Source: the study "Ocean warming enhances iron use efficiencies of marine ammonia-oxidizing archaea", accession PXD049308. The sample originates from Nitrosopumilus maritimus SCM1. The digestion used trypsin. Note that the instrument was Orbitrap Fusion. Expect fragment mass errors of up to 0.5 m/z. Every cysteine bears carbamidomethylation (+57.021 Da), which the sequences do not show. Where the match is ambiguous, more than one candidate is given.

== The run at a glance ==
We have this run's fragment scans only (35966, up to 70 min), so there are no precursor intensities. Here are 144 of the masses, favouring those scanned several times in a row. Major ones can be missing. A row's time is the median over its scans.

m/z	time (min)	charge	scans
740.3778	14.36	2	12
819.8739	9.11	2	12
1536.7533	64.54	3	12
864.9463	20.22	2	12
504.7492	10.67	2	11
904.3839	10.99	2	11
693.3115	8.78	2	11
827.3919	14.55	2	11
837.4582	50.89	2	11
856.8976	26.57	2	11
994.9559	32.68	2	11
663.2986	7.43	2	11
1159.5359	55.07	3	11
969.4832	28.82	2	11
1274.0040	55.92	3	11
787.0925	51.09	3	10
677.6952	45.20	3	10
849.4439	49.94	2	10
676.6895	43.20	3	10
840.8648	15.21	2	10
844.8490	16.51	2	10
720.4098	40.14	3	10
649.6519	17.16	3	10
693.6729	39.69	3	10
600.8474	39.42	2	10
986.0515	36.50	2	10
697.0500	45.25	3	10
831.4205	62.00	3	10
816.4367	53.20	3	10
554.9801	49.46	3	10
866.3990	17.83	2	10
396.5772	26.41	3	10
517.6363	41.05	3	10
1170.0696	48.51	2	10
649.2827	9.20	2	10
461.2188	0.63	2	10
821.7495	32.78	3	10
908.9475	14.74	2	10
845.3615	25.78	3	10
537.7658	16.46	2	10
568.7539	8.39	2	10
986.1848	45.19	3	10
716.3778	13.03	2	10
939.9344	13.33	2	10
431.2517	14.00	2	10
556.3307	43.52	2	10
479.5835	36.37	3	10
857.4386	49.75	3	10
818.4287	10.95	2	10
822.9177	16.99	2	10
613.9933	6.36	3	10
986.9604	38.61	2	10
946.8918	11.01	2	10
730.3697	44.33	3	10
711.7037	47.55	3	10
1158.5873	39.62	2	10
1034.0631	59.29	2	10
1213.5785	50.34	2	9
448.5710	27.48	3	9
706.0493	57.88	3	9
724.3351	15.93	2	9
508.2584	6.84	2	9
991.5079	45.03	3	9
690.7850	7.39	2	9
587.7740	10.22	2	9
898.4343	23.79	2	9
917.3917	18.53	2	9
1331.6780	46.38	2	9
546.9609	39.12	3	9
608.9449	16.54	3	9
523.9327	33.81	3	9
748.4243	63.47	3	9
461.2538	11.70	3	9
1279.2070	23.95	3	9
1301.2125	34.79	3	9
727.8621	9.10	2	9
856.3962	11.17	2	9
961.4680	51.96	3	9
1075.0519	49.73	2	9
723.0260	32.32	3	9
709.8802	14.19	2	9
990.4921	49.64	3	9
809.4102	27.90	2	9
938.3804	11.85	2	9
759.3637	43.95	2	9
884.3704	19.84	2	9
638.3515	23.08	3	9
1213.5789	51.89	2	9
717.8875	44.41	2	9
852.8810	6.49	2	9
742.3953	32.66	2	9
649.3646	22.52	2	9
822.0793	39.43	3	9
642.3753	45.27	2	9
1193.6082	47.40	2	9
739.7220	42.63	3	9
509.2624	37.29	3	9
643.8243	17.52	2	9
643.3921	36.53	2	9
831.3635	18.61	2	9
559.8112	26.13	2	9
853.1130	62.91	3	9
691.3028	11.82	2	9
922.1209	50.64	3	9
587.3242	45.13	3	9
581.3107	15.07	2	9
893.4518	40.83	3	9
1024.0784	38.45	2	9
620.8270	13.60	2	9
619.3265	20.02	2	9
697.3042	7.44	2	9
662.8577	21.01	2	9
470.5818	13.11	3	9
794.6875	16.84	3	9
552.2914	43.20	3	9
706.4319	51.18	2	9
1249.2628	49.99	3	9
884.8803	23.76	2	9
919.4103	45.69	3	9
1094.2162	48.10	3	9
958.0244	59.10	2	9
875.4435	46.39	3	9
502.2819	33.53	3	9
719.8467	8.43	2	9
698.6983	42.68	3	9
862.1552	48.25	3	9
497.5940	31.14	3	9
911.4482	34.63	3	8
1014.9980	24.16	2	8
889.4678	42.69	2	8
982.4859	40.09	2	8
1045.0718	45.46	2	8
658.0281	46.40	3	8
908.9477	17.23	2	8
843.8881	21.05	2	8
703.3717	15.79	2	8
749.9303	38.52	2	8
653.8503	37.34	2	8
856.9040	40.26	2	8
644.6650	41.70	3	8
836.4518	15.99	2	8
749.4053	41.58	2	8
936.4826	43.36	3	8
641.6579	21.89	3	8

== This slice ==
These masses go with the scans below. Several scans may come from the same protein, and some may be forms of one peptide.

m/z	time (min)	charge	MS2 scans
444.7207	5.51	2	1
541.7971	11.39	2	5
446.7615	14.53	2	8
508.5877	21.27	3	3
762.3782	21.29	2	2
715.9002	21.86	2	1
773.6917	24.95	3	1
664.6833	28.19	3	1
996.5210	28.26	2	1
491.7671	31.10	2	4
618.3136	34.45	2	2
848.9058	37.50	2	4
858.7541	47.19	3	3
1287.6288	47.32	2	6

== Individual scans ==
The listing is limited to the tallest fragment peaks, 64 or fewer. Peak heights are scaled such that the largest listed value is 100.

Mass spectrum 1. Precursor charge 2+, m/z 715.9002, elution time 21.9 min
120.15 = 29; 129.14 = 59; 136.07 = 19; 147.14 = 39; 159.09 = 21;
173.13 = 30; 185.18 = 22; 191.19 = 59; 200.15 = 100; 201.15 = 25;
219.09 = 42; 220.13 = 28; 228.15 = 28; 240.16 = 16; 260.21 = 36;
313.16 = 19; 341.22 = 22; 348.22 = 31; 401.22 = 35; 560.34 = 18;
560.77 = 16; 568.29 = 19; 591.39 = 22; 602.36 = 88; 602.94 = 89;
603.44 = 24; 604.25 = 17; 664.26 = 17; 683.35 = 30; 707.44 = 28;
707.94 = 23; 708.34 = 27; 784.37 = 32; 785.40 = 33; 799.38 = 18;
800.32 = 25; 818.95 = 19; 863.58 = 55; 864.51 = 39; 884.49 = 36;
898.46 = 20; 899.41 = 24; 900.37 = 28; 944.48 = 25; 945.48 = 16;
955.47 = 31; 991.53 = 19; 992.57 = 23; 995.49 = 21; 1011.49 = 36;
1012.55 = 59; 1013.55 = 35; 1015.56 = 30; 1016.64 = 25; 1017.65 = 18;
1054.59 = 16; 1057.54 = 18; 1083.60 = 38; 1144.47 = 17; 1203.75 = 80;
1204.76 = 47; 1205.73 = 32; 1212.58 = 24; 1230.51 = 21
Suggested sequence: NLPDKPTYLEIK [90%]
Protein: Argininosuccinate synthase (argG, A9A1K3)
Fragment assignments: 129.14 y(1)-18, 136.07 immonium Y, 147.14 y(1), 200.15 a(2), 228.15 b(2), 260.21 y(2), 568.29 b(5), 602.36 y(10)^2, 863.58 y(7), 864.51 y(7) iso1, 991.53 y(8), 1203.75 y(10), 1204.76 y(10) iso1

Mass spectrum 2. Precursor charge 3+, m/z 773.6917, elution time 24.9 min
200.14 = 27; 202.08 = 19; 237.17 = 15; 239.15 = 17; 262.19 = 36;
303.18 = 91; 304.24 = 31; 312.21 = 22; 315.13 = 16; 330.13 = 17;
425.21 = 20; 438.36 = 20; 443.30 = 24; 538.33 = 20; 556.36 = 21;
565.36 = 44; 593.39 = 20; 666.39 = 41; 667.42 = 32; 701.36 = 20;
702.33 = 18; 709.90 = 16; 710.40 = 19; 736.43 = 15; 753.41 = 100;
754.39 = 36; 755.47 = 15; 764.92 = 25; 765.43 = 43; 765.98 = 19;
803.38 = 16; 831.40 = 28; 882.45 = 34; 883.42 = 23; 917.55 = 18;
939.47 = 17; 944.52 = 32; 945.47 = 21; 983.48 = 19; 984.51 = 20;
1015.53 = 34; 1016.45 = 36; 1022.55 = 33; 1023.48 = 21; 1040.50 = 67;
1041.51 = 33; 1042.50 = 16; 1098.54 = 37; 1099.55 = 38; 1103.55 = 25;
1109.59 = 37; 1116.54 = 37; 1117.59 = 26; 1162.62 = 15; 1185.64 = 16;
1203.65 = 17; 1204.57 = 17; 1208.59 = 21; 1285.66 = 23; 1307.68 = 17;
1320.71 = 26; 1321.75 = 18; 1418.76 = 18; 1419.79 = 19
Suggested sequence: NSLYSHEIATYGTESTFDQR [99%]
Protein: Argininosuccinate synthase (argG, A9A1K3)
Fragment assignments: 202.08 b(2), 303.18 y(2), 315.13 b(3), 565.36 y(4) or b(5), 593.39 y(10)-18^2, 666.39 y(5), 710.40 b(13)-18^2, 753.41 y(6), 754.39 y(6) iso1, 803.38 a(7), 831.40 b(7), 882.45 y(7), 883.42 y(7) iso1, 944.52 b(8), 945.47 b(8) iso1, 983.48 y(8), 1015.53 b(9), 1022.55 y(9)-18, 1040.50 y(9), 1041.51 y(9) iso1, 1098.54 b(10)-18, 1116.54 b(10), 1117.59 b(10) iso1, 1203.65 y(10)

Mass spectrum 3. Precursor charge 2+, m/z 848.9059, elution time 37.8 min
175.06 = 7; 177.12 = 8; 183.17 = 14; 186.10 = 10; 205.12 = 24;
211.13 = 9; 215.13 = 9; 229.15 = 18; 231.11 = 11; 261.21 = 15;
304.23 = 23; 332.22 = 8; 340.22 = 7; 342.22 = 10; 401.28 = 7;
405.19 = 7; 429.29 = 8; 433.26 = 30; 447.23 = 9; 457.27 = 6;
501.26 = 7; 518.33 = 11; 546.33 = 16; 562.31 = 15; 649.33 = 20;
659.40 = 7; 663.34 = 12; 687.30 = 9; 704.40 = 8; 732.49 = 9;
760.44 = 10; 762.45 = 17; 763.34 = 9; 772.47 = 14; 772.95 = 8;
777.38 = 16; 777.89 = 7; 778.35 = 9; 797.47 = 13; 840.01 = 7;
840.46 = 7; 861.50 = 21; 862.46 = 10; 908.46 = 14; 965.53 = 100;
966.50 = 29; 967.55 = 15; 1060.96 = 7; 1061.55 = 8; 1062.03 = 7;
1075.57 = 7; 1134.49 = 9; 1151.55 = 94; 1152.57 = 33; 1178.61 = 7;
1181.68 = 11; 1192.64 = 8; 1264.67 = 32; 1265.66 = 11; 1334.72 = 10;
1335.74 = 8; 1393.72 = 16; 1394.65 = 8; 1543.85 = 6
Suggested sequence: GFVELWGMQSTEANK [99%]
Protein: Argininosuccinate synthase (argG, A9A1K3)
Fragment assignments: 177.12 a(2), 205.12 b(2), 261.21 y(2), 304.23 b(3), 332.22 y(3), 405.19 a(4), 433.26 b(4), 518.33 a(5), 546.33 b(5), 562.31 y(5), 649.33 y(6), 704.40 a(6), 732.49 b(6), 760.44 y(7)-17, 777.38 y(7), 840.01 p-18^2, 908.46 y(8), 965.53 y(9), 966.50 y(9) iso1, 1134.49 y(10)-17, 1151.55 y(10), 1152.57 y(10) iso1, 1264.67 y(11), 1265.66 y(11) iso1, 1393.72 y(12), 1394.65 y(12) iso1

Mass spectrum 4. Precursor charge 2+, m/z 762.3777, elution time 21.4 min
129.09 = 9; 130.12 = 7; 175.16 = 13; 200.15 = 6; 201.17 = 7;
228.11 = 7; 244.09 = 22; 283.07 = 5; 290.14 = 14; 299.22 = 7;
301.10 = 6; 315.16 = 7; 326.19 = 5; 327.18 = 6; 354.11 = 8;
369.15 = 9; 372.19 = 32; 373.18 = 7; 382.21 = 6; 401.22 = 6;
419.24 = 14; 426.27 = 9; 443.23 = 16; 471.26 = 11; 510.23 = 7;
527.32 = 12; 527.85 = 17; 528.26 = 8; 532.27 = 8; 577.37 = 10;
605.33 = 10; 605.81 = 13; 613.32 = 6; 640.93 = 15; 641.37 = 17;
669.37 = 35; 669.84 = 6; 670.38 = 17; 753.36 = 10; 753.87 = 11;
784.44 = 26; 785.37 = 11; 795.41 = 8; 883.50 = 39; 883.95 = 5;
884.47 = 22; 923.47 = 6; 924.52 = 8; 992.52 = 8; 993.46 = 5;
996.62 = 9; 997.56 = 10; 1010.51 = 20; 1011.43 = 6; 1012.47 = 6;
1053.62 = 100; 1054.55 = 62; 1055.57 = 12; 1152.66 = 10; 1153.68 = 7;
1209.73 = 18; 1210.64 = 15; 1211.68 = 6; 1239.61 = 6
Suggested sequence: AGDAGVGIVDHIEDR [99%]
Protein: Argininosuccinate synthase (argG, A9A1K3)
Fragment assignments: 129.09 b(2), 175.16 y(1), 244.09 b(3), 290.14 y(2), 315.16 b(4), 354.11 b(5)-18, 372.19 b(5), 373.18 b(5) iso1, 401.22 y(3)-18, 419.24 y(3), 443.23 a(6), 471.26 b(6), 510.23 b(7)-18, 527.32 y(9)^2, 528.26 b(7), 532.27 y(4), 605.81 y(11)^2, 613.32 a(8), 640.93 y(12)^2, 641.37 b(8), 669.37 y(5), 753.36 p-18^2, 784.44 y(6), 785.37 y(6) iso1, 883.50 y(7), 992.52 b(11), 993.46 b(11) iso1, 996.62 y(8), 1053.62 y(9), 1054.55 y(9) iso1, 1152.66 y(10), 1153.68 y(10) iso1, 1209.73 y(11), 1210.64 y(11) iso1

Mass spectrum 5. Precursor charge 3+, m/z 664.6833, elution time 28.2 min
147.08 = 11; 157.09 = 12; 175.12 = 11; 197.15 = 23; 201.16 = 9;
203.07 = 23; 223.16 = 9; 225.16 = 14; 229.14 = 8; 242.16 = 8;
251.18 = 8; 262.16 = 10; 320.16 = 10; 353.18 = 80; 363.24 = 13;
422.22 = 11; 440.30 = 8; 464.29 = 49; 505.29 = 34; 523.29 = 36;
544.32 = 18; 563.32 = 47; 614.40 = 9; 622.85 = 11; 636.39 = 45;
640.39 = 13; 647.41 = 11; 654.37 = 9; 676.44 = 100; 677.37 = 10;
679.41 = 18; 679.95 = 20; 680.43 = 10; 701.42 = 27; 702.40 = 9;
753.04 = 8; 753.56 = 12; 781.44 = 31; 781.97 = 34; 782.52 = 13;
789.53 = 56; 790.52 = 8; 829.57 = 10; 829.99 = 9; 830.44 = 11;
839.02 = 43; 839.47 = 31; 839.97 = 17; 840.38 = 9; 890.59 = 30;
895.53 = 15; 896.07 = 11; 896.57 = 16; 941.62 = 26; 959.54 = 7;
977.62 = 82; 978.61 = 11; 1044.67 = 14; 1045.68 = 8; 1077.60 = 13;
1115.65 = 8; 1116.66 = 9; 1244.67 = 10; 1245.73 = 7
Suggested sequence: SDLDGFIEASQKPVTGTVK [99%]
Protein: Argininosuccinate synthase (argG, A9A1K3)
Fragment assignments: 147.08 y(1), 175.12 a(2), 203.07 b(2), 229.14 y(2)-17, 320.16 y(9)^3, 505.29 y(5), 523.29 y(10)^2, 622.85 y(12)^2, 679.41 y(13)^2, 701.42 y(7), 702.40 y(7) iso1, 753.04 y(14)^2, 781.44 y(15)^2, 829.57 y(8), 839.02 y(16)^2, 895.53 y(17)^2, 1044.67 y(10), 1045.68 y(10) iso1, 1115.65 y(11), 1244.67 y(12), 1245.73 y(12) iso1

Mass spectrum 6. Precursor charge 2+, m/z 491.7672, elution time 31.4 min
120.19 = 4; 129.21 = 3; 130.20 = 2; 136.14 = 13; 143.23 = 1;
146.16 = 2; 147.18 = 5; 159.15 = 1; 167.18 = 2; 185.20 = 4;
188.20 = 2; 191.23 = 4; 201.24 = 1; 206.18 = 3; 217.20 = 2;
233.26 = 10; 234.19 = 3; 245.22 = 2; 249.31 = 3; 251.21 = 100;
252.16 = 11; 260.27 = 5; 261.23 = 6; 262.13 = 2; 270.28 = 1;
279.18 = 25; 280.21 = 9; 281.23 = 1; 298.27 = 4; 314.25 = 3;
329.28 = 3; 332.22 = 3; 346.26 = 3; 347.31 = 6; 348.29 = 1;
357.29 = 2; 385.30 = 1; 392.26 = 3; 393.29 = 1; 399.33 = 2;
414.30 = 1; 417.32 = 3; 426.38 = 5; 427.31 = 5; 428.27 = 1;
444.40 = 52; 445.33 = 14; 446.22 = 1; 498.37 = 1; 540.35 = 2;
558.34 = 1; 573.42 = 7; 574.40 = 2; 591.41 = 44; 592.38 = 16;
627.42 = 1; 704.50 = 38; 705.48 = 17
Suggested sequence: DYIFPSIK [99%]
Protein: Argininosuccinate synthase (argG, A9A1K3)
Fragment assignments: 120.19 immonium F, 129.21 y(1)-18, 136.14 immonium Y, 147.18 y(1), 251.21 a(2), 260.27 y(2), 261.23 b(2)-18, 279.18 b(2), 329.28 y(3)-18, 347.31 y(3), 392.26 b(3), 426.38 y(4)-18, 427.31 y(4)-17, 428.27 y(4)-17 iso1, 444.40 y(4), 445.33 y(4) iso1, 573.42 y(5)-18, 591.41 y(5), 592.38 y(5) iso1, 704.50 y(6), 705.48 y(6) iso1

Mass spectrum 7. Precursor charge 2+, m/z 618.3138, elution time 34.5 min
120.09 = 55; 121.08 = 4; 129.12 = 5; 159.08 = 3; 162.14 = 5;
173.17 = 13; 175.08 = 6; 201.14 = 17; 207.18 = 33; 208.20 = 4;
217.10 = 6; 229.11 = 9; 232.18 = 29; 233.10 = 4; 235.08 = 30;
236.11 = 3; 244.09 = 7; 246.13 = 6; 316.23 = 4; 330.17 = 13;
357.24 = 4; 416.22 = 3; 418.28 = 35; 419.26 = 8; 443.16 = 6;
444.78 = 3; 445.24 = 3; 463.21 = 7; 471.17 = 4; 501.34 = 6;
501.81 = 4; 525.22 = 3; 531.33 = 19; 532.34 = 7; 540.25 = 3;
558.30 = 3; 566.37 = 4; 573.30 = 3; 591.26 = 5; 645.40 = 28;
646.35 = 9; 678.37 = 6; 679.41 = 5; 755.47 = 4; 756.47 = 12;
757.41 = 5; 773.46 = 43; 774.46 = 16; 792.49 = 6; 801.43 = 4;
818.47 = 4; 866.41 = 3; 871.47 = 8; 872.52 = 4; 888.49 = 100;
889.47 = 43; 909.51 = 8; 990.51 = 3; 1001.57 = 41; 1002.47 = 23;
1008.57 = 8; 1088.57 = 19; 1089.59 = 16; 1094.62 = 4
Suggested sequence: FSIDQNLWGR [99%]
Protein: Argininosuccinate synthase (argG, A9A1K3)
Fragment assignments: 159.08 immonium W, 175.08 y(1), 207.18 a(2), 217.10 b(2)-18, 232.18 y(2), 235.08 b(2), 330.17 b(3)-18, 418.28 y(3), 419.26 y(3) iso1, 444.78 y(7)^2, 445.24 b(4)-18, 463.21 b(4), 501.34 y(8)^2, 531.33 y(4), 532.34 y(4) iso1, 573.30 b(5)-18, 591.26 b(5), 645.40 y(5), 646.35 y(5) iso1, 755.47 y(6)-18, 756.47 y(6)-17, 757.41 y(6)-17 iso1, 773.46 y(6), 774.46 y(6) iso1, 801.43 b(7)-17, 818.47 b(7), 871.47 y(7)-17, 872.52 y(7)-17 iso1, 888.49 y(7), 889.47 y(7) iso1, 1001.57 y(8), 1002.47 y(8) iso1, 1088.57 y(9), 1089.59 y(9) iso1

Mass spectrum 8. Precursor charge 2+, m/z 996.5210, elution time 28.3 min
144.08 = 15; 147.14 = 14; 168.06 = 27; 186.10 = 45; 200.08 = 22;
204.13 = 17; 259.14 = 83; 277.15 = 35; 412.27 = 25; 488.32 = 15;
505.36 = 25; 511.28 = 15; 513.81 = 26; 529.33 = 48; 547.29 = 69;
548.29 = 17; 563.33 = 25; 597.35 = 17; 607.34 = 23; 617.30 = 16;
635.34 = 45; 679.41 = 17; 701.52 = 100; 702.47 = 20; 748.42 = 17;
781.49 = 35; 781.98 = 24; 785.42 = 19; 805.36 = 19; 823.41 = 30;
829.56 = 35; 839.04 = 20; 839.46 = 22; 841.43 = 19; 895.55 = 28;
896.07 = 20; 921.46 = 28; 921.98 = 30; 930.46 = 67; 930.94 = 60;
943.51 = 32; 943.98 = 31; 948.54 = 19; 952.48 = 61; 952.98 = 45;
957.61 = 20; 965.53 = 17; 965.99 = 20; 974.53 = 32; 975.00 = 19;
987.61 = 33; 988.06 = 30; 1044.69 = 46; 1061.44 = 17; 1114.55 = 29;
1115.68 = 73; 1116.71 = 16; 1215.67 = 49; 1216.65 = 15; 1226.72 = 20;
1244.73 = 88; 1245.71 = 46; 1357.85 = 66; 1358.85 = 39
The same neutral mass as scan 5, in a different charge state and at about the same time. Recurring here: scan 5's y(8), y(10), y(11), y(12), y(13)^2, y(15)^2, y(16)^2 and y(17)^2.
Suggested sequence: SDLDGFIEASQKPVTGTVK [99%]
Protein: Argininosuccinate synthase (argG, A9A1K3)
Fragment assignments: 147.14 y(1), 488.32 b(5) or y(5)-17, 505.36 y(5), 607.34 a(6), 617.30 b(6)-18, 635.34 b(6), 679.41 y(13)^2, 701.52 y(7), 702.47 y(7) iso1, 748.42 b(7), 781.49 y(15)^2, 829.56 y(8), 839.04 y(16)^2, 895.55 y(17)^2, 930.46 b(9)-18, 948.54 b(9), 952.98 y(18)^2, 957.61 y(9), 987.61 p-18^2, 1044.69 y(10), 1115.68 y(11), 1116.71 y(11) iso1, 1226.72 y(12)-18, 1244.73 y(12), 1245.71 y(12) iso1, 1357.85 y(13), 1358.85 y(13) iso1

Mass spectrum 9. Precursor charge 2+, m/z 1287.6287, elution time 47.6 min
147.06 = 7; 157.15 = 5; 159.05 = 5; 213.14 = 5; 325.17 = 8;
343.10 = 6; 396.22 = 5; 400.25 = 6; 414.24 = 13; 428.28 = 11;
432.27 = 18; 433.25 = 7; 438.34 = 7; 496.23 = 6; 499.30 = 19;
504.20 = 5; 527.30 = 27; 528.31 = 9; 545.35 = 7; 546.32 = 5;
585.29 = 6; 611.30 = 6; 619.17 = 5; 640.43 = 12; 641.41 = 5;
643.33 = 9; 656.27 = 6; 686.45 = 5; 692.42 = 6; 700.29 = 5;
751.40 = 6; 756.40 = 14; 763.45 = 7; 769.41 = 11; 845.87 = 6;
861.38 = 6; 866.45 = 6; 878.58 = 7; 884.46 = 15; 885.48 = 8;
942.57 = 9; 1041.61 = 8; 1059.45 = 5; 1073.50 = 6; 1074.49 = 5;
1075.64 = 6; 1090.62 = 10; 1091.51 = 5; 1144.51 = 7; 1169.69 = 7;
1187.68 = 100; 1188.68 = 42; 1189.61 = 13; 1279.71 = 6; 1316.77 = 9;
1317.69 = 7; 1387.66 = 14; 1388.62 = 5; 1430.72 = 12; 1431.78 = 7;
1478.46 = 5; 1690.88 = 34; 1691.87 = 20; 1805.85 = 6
Suggested sequence: AIEGGVLEDPYNEPPDDAFIWVK [99%]
Protein: Argininosuccinate synthase (argG, A9A1K3)
Fragment assignments: 147.06 y(1), 157.15 a(2), 159.05 immonium W, 400.25 a(5), 414.24 y(3)-18, 428.28 b(5), 432.27 y(3), 433.25 y(3) iso1, 499.30 a(6), 527.30 b(6), 545.35 y(4), 640.43 b(7), 641.41 b(7) iso1, 692.42 y(5), 751.40 b(8)-18, 763.45 y(6), 769.41 b(8), 845.87 y(14)^2, 861.38 y(7)-17, 866.45 b(9)-18, 878.58 y(7), 884.46 b(9), 885.48 b(9) iso1, 1073.50 y(9)-17, 1074.49 y(9)-17 iso1, 1090.62 y(9), 1091.51 y(9) iso1, 1144.51 b(11), 1169.69 y(10)-18, 1187.68 y(10), 1188.68 y(10) iso1, 1316.77 y(11), 1317.69 y(11) iso1, 1387.66 b(13), 1388.62 b(13) iso1, 1430.72 y(12), 1431.78 y(12) iso1, 1690.88 y(14), 1691.87 y(14) iso1, 1805.85 y(15)

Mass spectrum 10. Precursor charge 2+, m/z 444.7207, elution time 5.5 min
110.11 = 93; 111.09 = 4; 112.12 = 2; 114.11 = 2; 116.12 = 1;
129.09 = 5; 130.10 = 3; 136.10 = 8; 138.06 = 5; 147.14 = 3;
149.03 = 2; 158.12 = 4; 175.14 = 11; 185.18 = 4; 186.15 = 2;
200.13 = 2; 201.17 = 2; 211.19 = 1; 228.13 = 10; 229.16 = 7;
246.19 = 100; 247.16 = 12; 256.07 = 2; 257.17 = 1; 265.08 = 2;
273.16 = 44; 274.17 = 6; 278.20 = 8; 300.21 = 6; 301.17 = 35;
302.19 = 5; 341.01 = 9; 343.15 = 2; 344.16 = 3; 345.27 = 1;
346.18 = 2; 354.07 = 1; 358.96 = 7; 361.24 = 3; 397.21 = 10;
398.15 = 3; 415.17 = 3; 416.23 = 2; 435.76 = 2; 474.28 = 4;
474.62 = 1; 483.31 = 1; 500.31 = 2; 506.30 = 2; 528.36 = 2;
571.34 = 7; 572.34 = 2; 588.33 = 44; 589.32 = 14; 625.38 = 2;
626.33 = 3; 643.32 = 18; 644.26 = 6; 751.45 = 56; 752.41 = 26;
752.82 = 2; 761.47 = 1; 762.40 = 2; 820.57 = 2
Suggested sequence: HYNIDAR [99%]
Protein: Argininosuccinate synthase (argG, A9A1K3)
Fragment assignments: 136.10 immonium Y, 158.12 y(1)-17, 175.14 y(1), 228.13 y(2)-18, 246.19 y(2), 273.16 a(2), 301.17 b(2), 343.15 y(3)-18, 344.16 y(3)-17, 361.24 y(3), 397.21 b(3)-18, 415.17 b(3), 474.28 y(4), 528.36 b(4), 571.34 y(5)-17, 572.34 y(5)-17 iso1, 588.33 y(5), 589.32 y(5) iso1, 625.38 b(5)-18, 626.33 b(5)-17, 643.32 b(5), 644.26 b(5) iso1, 751.45 y(6), 752.41 y(6) iso1

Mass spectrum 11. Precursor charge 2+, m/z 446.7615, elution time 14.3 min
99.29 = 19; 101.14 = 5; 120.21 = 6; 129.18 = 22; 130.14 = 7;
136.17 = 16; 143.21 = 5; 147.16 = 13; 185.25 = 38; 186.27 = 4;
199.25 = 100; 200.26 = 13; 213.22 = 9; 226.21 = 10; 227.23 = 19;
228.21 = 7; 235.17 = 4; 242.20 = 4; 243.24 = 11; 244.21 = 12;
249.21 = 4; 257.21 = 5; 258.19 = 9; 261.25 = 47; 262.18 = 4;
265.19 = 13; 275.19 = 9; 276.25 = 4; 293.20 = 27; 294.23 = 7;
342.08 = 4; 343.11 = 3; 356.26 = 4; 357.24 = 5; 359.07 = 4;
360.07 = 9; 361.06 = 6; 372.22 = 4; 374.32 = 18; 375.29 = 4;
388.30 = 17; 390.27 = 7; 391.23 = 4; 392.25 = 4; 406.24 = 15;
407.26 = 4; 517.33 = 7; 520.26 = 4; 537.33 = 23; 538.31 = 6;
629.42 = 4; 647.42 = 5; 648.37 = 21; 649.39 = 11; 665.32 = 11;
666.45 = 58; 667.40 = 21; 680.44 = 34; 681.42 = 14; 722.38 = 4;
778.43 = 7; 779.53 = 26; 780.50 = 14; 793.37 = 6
Suggested sequence: LIEYINK [99%]
Protein: Argininosuccinate synthase (argG, A9A1K3)
Fragment assignments: 129.18 y(1)-18, 136.17 immonium Y, 147.16 y(1), 199.25 a(2), 227.23 b(2), 243.24 y(2)-18, 244.21 y(2)-17, 261.25 y(2), 357.24 y(3)-17, 374.32 y(3), 375.29 y(3) iso1, 390.27 y(6)^2, 520.26 y(4)-17, 537.33 y(4), 538.31 y(4) iso1, 648.37 y(5)-18, 666.45 y(5), 667.40 y(5) iso1, 779.53 y(6), 780.50 y(6) iso1

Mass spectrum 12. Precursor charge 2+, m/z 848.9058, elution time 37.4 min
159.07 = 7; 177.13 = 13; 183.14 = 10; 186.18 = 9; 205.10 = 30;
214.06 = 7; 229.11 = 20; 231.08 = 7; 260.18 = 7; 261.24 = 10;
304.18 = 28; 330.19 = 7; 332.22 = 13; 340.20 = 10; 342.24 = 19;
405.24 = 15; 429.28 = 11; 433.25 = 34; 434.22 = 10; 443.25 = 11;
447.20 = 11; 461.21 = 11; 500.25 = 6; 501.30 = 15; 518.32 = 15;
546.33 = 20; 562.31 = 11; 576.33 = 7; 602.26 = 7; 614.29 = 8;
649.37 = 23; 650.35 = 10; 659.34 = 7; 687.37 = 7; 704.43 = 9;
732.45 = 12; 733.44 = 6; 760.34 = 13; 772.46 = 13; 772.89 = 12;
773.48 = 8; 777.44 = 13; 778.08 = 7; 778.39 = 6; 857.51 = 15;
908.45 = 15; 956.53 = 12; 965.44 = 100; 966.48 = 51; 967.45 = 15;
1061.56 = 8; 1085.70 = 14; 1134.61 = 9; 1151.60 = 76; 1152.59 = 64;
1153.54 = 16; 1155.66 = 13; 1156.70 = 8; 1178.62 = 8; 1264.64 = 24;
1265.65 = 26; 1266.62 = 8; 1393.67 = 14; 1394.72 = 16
Same precursor as scan 3 and at about the same time. Recurring here: scan 3's y(5), y(6), y(7), y(8), y(9), y(10), y(11) and y(12).
Suggested sequence: GFVELWGMQSTEANK [99%]
Protein: Argininosuccinate synthase (argG, A9A1K3)
Fragment assignments: 159.07 immonium W, 177.13 a(2), 205.10 b(2), 261.24 y(2), 304.18 b(3), 332.22 y(3), 405.24 a(4), 433.25 b(4), 434.22 b(4) iso1, 443.25 y(4)-18, 461.21 y(4), 518.32 a(5), 546.33 b(5), 562.31 y(5), 576.33 y(10)^2, 649.37 y(6), 650.35 y(6) iso1, 704.43 a(6), 732.45 b(6), 733.44 b(6) iso1, 760.34 y(7)-17, 777.44 y(7), 908.45 y(8), 965.44 y(9), 966.48 y(9) iso1, 1134.61 y(10)-17, 1151.60 y(10), 1152.59 y(10) iso1, 1264.64 y(11), 1393.67 y(12)

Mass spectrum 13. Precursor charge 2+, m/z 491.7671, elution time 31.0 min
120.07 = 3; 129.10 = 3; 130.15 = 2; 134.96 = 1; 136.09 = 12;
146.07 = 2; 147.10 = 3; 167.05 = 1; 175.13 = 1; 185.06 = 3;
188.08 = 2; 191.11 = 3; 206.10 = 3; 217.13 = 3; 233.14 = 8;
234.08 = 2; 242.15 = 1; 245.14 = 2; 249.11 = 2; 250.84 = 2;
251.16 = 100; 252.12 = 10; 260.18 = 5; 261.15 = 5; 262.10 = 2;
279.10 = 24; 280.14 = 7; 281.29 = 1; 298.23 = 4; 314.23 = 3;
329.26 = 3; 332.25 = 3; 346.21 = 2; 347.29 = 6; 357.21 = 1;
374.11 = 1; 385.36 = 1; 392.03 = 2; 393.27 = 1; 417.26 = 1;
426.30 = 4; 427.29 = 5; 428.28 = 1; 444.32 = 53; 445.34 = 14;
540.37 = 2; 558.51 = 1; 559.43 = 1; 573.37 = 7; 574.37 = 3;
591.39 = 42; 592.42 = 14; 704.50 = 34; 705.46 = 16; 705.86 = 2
The same precursor as scan 6 and at about the same time. Recurring here: that scan's b(2), y(1), y(2), y(3), y(4), y(5) and y(6).
Suggested sequence: DYIFPSIK [99%]
Protein: Argininosuccinate synthase (argG, A9A1K3)
Fragment assignments: 120.07 immonium F, 129.10 y(1)-18, 136.09 immonium Y, 147.10 y(1), 251.16 a(2), 260.18 y(2), 279.10 b(2), 329.26 y(3)-18, 347.29 y(3), 426.30 y(4)-18, 427.29 y(4)-17, 428.28 y(4)-17 iso1, 444.32 y(4), 445.34 y(4) iso1, 573.37 y(5)-18, 591.39 y(5), 592.42 y(5) iso1, 704.50 y(6), 705.46 y(6) iso1

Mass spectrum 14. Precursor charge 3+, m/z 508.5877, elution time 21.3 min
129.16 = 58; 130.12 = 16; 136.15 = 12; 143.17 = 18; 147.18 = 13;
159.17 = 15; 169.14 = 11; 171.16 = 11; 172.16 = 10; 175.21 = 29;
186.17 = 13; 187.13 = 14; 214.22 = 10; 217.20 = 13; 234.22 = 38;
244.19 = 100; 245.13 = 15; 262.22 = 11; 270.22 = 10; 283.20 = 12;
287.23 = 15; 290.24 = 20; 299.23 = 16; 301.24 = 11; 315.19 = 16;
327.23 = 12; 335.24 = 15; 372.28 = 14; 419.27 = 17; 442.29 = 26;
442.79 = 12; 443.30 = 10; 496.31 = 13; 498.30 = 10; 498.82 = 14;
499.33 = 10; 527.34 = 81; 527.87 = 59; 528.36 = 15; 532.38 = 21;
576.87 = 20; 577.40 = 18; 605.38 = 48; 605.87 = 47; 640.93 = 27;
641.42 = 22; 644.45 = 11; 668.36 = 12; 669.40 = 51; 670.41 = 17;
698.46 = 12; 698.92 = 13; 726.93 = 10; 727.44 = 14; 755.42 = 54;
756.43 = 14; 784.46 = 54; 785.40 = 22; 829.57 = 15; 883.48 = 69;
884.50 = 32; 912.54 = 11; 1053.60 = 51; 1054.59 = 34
The same neutral mass as scan 4, at another charge and at about the same time. Shared peaks include that scan's y(4), y(5), y(6), y(7), y(9), y(9)^2, y(11)^2 and y(12)^2.
Suggested sequence: AGDAGVGIVDHIEDR [99%]
Protein: Argininosuccinate synthase (argG, A9A1K3)
Fragment assignments: 129.16 b(2), 175.21 y(1), 244.19 b(3), 287.23 a(4), 290.24 y(2), 315.19 b(4), 335.24 y(5)^2, 372.28 b(5), 419.27 y(3), 442.29 y(7)^2, 498.82 y(8)^2, 527.34 y(9)^2, 532.38 y(4), 576.87 y(10)^2, 605.38 y(11)^2, 640.93 y(12)^2, 641.42 b(8), 669.40 y(5), 670.41 y(5) iso1, 698.46 y(13)^2, 726.93 y(14)^2, 784.46 y(6), 785.40 y(6) iso1, 883.48 y(7), 884.50 y(7) iso1, 1053.60 y(9), 1054.59 y(9) iso1

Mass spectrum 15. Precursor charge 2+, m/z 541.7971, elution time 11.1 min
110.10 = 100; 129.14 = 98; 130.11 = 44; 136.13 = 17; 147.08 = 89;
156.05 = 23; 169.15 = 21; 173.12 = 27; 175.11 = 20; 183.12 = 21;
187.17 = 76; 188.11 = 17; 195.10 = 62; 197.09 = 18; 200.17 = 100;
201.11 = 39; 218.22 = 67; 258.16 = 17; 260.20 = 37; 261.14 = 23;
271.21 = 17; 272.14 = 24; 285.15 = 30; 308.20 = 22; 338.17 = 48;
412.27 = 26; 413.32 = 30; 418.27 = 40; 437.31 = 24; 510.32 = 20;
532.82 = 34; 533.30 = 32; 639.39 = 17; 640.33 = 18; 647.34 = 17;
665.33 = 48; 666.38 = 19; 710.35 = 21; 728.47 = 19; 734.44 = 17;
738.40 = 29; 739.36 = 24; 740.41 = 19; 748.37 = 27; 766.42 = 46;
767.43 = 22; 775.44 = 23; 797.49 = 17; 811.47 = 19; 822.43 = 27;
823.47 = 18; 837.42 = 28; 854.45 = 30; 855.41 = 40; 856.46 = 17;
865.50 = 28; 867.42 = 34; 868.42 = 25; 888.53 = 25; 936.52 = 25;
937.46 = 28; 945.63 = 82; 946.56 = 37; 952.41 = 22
Suggested sequence: HGIEIDTVAK [99%]
Protein: Argininosuccinate synthase (argG, A9A1K3)
Fragment assignments: 129.14 y(1)-18, 147.08 y(1), 195.10 b(2), 200.17 y(2)-18, 218.22 y(2), 308.20 b(3), 418.27 y(4), 437.31 b(4), 532.82 p-18^2, 533.30 y(5), 647.34 b(6)-18, 665.33 b(6), 666.38 b(6) iso1, 738.40 a(7), 748.37 b(7)-18, 766.42 b(7), 767.43 b(7) iso1, 775.44 y(7), 837.42 a(8), 865.50 b(8), 888.53 y(8), 936.52 b(9), 945.63 y(9), 946.56 y(9) iso1

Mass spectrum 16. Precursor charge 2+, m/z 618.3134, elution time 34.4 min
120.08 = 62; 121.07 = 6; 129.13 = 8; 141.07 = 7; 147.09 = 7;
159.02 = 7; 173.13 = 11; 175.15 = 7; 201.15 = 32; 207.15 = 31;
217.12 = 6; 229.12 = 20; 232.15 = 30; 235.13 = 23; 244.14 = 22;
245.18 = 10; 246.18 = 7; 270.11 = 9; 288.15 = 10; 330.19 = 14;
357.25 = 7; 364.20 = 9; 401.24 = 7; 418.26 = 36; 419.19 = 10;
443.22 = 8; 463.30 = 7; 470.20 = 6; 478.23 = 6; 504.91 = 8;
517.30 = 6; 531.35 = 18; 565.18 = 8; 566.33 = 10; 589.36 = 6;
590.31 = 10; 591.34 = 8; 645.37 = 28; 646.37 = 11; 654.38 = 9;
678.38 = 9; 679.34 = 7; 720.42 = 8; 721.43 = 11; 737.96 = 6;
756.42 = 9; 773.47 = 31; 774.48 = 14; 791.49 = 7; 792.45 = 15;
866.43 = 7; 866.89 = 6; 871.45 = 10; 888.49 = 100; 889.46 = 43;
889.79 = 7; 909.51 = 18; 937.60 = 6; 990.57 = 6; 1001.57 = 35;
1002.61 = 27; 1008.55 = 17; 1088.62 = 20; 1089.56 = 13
The same precursor as scan 7 and at about the same time. Recurring here: scan 7's y(2), y(3), y(4), y(5), y(6), y(7), y(8) and y(9).
Suggested sequence: FSIDQNLWGR [99%]
Protein: Argininosuccinate synthase (argG, A9A1K3)
Fragment assignments: 159.02 immonium W, 175.15 y(1), 207.15 a(2), 217.12 b(2)-18, 232.15 y(2), 235.13 b(2), 330.19 b(3)-18, 401.24 y(3)-17, 418.26 y(3), 419.19 y(3) iso1, 463.30 b(4), 531.35 y(4), 591.34 b(5), 645.37 y(5), 646.37 y(5) iso1, 756.42 y(6)-17, 773.47 y(6), 774.48 y(6) iso1, 871.45 y(7)-17, 888.49 y(7), 889.46 y(7) iso1, 1001.57 y(8), 1002.61 y(8) iso1, 1088.62 y(9), 1089.56 y(9) iso1

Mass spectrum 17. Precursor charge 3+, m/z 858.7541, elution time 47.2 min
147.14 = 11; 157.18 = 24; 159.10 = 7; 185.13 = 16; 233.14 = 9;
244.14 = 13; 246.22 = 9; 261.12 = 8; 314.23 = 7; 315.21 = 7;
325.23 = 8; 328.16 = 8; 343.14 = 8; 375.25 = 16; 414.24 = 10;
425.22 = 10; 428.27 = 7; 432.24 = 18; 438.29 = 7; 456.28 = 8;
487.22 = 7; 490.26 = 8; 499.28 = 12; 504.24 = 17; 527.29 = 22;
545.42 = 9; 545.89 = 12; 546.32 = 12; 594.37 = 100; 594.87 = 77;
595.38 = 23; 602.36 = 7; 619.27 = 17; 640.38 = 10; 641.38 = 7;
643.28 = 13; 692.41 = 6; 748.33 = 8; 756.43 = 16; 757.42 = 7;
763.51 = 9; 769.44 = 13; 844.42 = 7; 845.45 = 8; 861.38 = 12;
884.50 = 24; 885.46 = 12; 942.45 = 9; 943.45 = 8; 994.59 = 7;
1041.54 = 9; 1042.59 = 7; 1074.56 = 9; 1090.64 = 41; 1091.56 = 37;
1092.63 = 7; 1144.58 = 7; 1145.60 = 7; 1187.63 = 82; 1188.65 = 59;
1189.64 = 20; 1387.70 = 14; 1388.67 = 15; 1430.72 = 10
Same neutral mass as scan 9, at another charge and at about the same time. The peaks in common include that scan's y(1), y(3), y(4), y(5), y(6), y(9), y(10) and y(12).
Suggested sequence: AIEGGVLEDPYNEPPDDAFIWVK [99%]
Protein: Argininosuccinate synthase (argG, A9A1K3)
Fragment assignments: 147.14 y(1), 157.18 a(2), 159.10 immonium W, 185.13 b(2), 246.22 y(2), 314.23 b(3), 414.24 y(3)-18, 428.27 b(5), 432.24 y(3), 499.28 a(6), 527.29 b(6), 545.42 y(4), 545.89 y(9)^2, 594.37 y(10)^2, 640.38 b(7), 692.41 y(5), 763.51 y(6), 769.44 b(8), 861.38 y(7)-17, 884.50 b(9), 885.46 b(9) iso1, 1090.64 y(9), 1144.58 b(11), 1187.63 y(10), 1188.65 y(10) iso1, 1387.70 b(13), 1430.72 y(12)

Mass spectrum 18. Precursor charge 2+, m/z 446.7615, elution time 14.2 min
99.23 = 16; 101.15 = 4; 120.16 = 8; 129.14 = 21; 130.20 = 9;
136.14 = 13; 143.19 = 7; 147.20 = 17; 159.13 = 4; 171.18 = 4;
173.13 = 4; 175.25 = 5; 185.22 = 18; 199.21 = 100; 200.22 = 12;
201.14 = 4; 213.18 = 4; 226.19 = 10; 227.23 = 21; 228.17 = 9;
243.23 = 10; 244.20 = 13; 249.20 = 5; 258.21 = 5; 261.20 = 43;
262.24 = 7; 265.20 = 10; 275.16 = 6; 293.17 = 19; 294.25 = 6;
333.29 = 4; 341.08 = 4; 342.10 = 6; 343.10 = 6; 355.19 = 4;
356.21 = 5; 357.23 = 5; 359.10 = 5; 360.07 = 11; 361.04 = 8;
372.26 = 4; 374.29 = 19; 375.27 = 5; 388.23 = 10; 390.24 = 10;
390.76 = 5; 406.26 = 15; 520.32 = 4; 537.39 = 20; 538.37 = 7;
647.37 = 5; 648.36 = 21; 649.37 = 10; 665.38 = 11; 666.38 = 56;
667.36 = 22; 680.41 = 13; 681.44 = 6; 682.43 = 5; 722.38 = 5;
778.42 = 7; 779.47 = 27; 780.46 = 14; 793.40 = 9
Same precursor as scan 11 and at about the same time. Shared peaks include scan 11's b(2), y(1), y(2), y(3), y(4), y(5), y(6) and y(6)^2.
Suggested sequence: LIEYINK [99%]
Protein: Argininosuccinate synthase (argG, A9A1K3)
Fragment assignments: 129.14 y(1)-18, 136.14 immonium Y, 147.20 y(1), 199.21 a(2), 227.23 b(2), 243.23 y(2)-18, 244.20 y(2)-17, 261.20 y(2), 356.21 b(3), 374.29 y(3), 375.27 y(3) iso1, 390.24 y(6)^2, 520.32 y(4)-17, 537.39 y(4), 538.37 y(4) iso1, 648.36 y(5)-18, 666.38 y(5), 667.36 y(5) iso1, 779.47 y(6), 780.46 y(6) iso1

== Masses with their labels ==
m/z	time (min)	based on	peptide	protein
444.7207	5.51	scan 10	HYNIDAR	argG
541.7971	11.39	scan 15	HGIEIDTVAK	argG
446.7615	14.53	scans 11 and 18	LIEYINK	argG
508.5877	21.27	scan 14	AGDAGVGIVDHIEDR	argG
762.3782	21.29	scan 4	AGDAGVGIVDHIEDR	argG
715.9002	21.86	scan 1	NLPDKPTYLEIK	argG
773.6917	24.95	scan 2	NSLYSHEIATYGTESTFDQR	argG
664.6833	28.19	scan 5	SDLDGFIEASQKPVTGTVK	argG
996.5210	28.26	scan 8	SDLDGFIEASQKPVTGTVK	argG
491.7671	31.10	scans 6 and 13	DYIFPSIK	argG
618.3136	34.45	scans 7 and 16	FSIDQNLWGR	argG
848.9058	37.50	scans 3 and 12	GFVELWGMQSTEANK	argG
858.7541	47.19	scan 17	AIEGGVLEDPYNEPPDDAFIWVK	argG
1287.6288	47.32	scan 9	AIEGGVLEDPYNEPPDDAFIWVK	argG

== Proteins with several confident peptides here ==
- Scans 1, 2, 3, 4, 5, 6, 7, 8, 9, 10, 11, 12, 13, 14, 15, 16, 17 and 18: 11 peptides of Argininosuccinate synthase (argG, A9A1K3). These scans cover residues 58-64, 70-77, 160-169, 171-203, 206-217, 236-242, 244-258, 318-336, 353-372 and 376-390 of its 399 residues.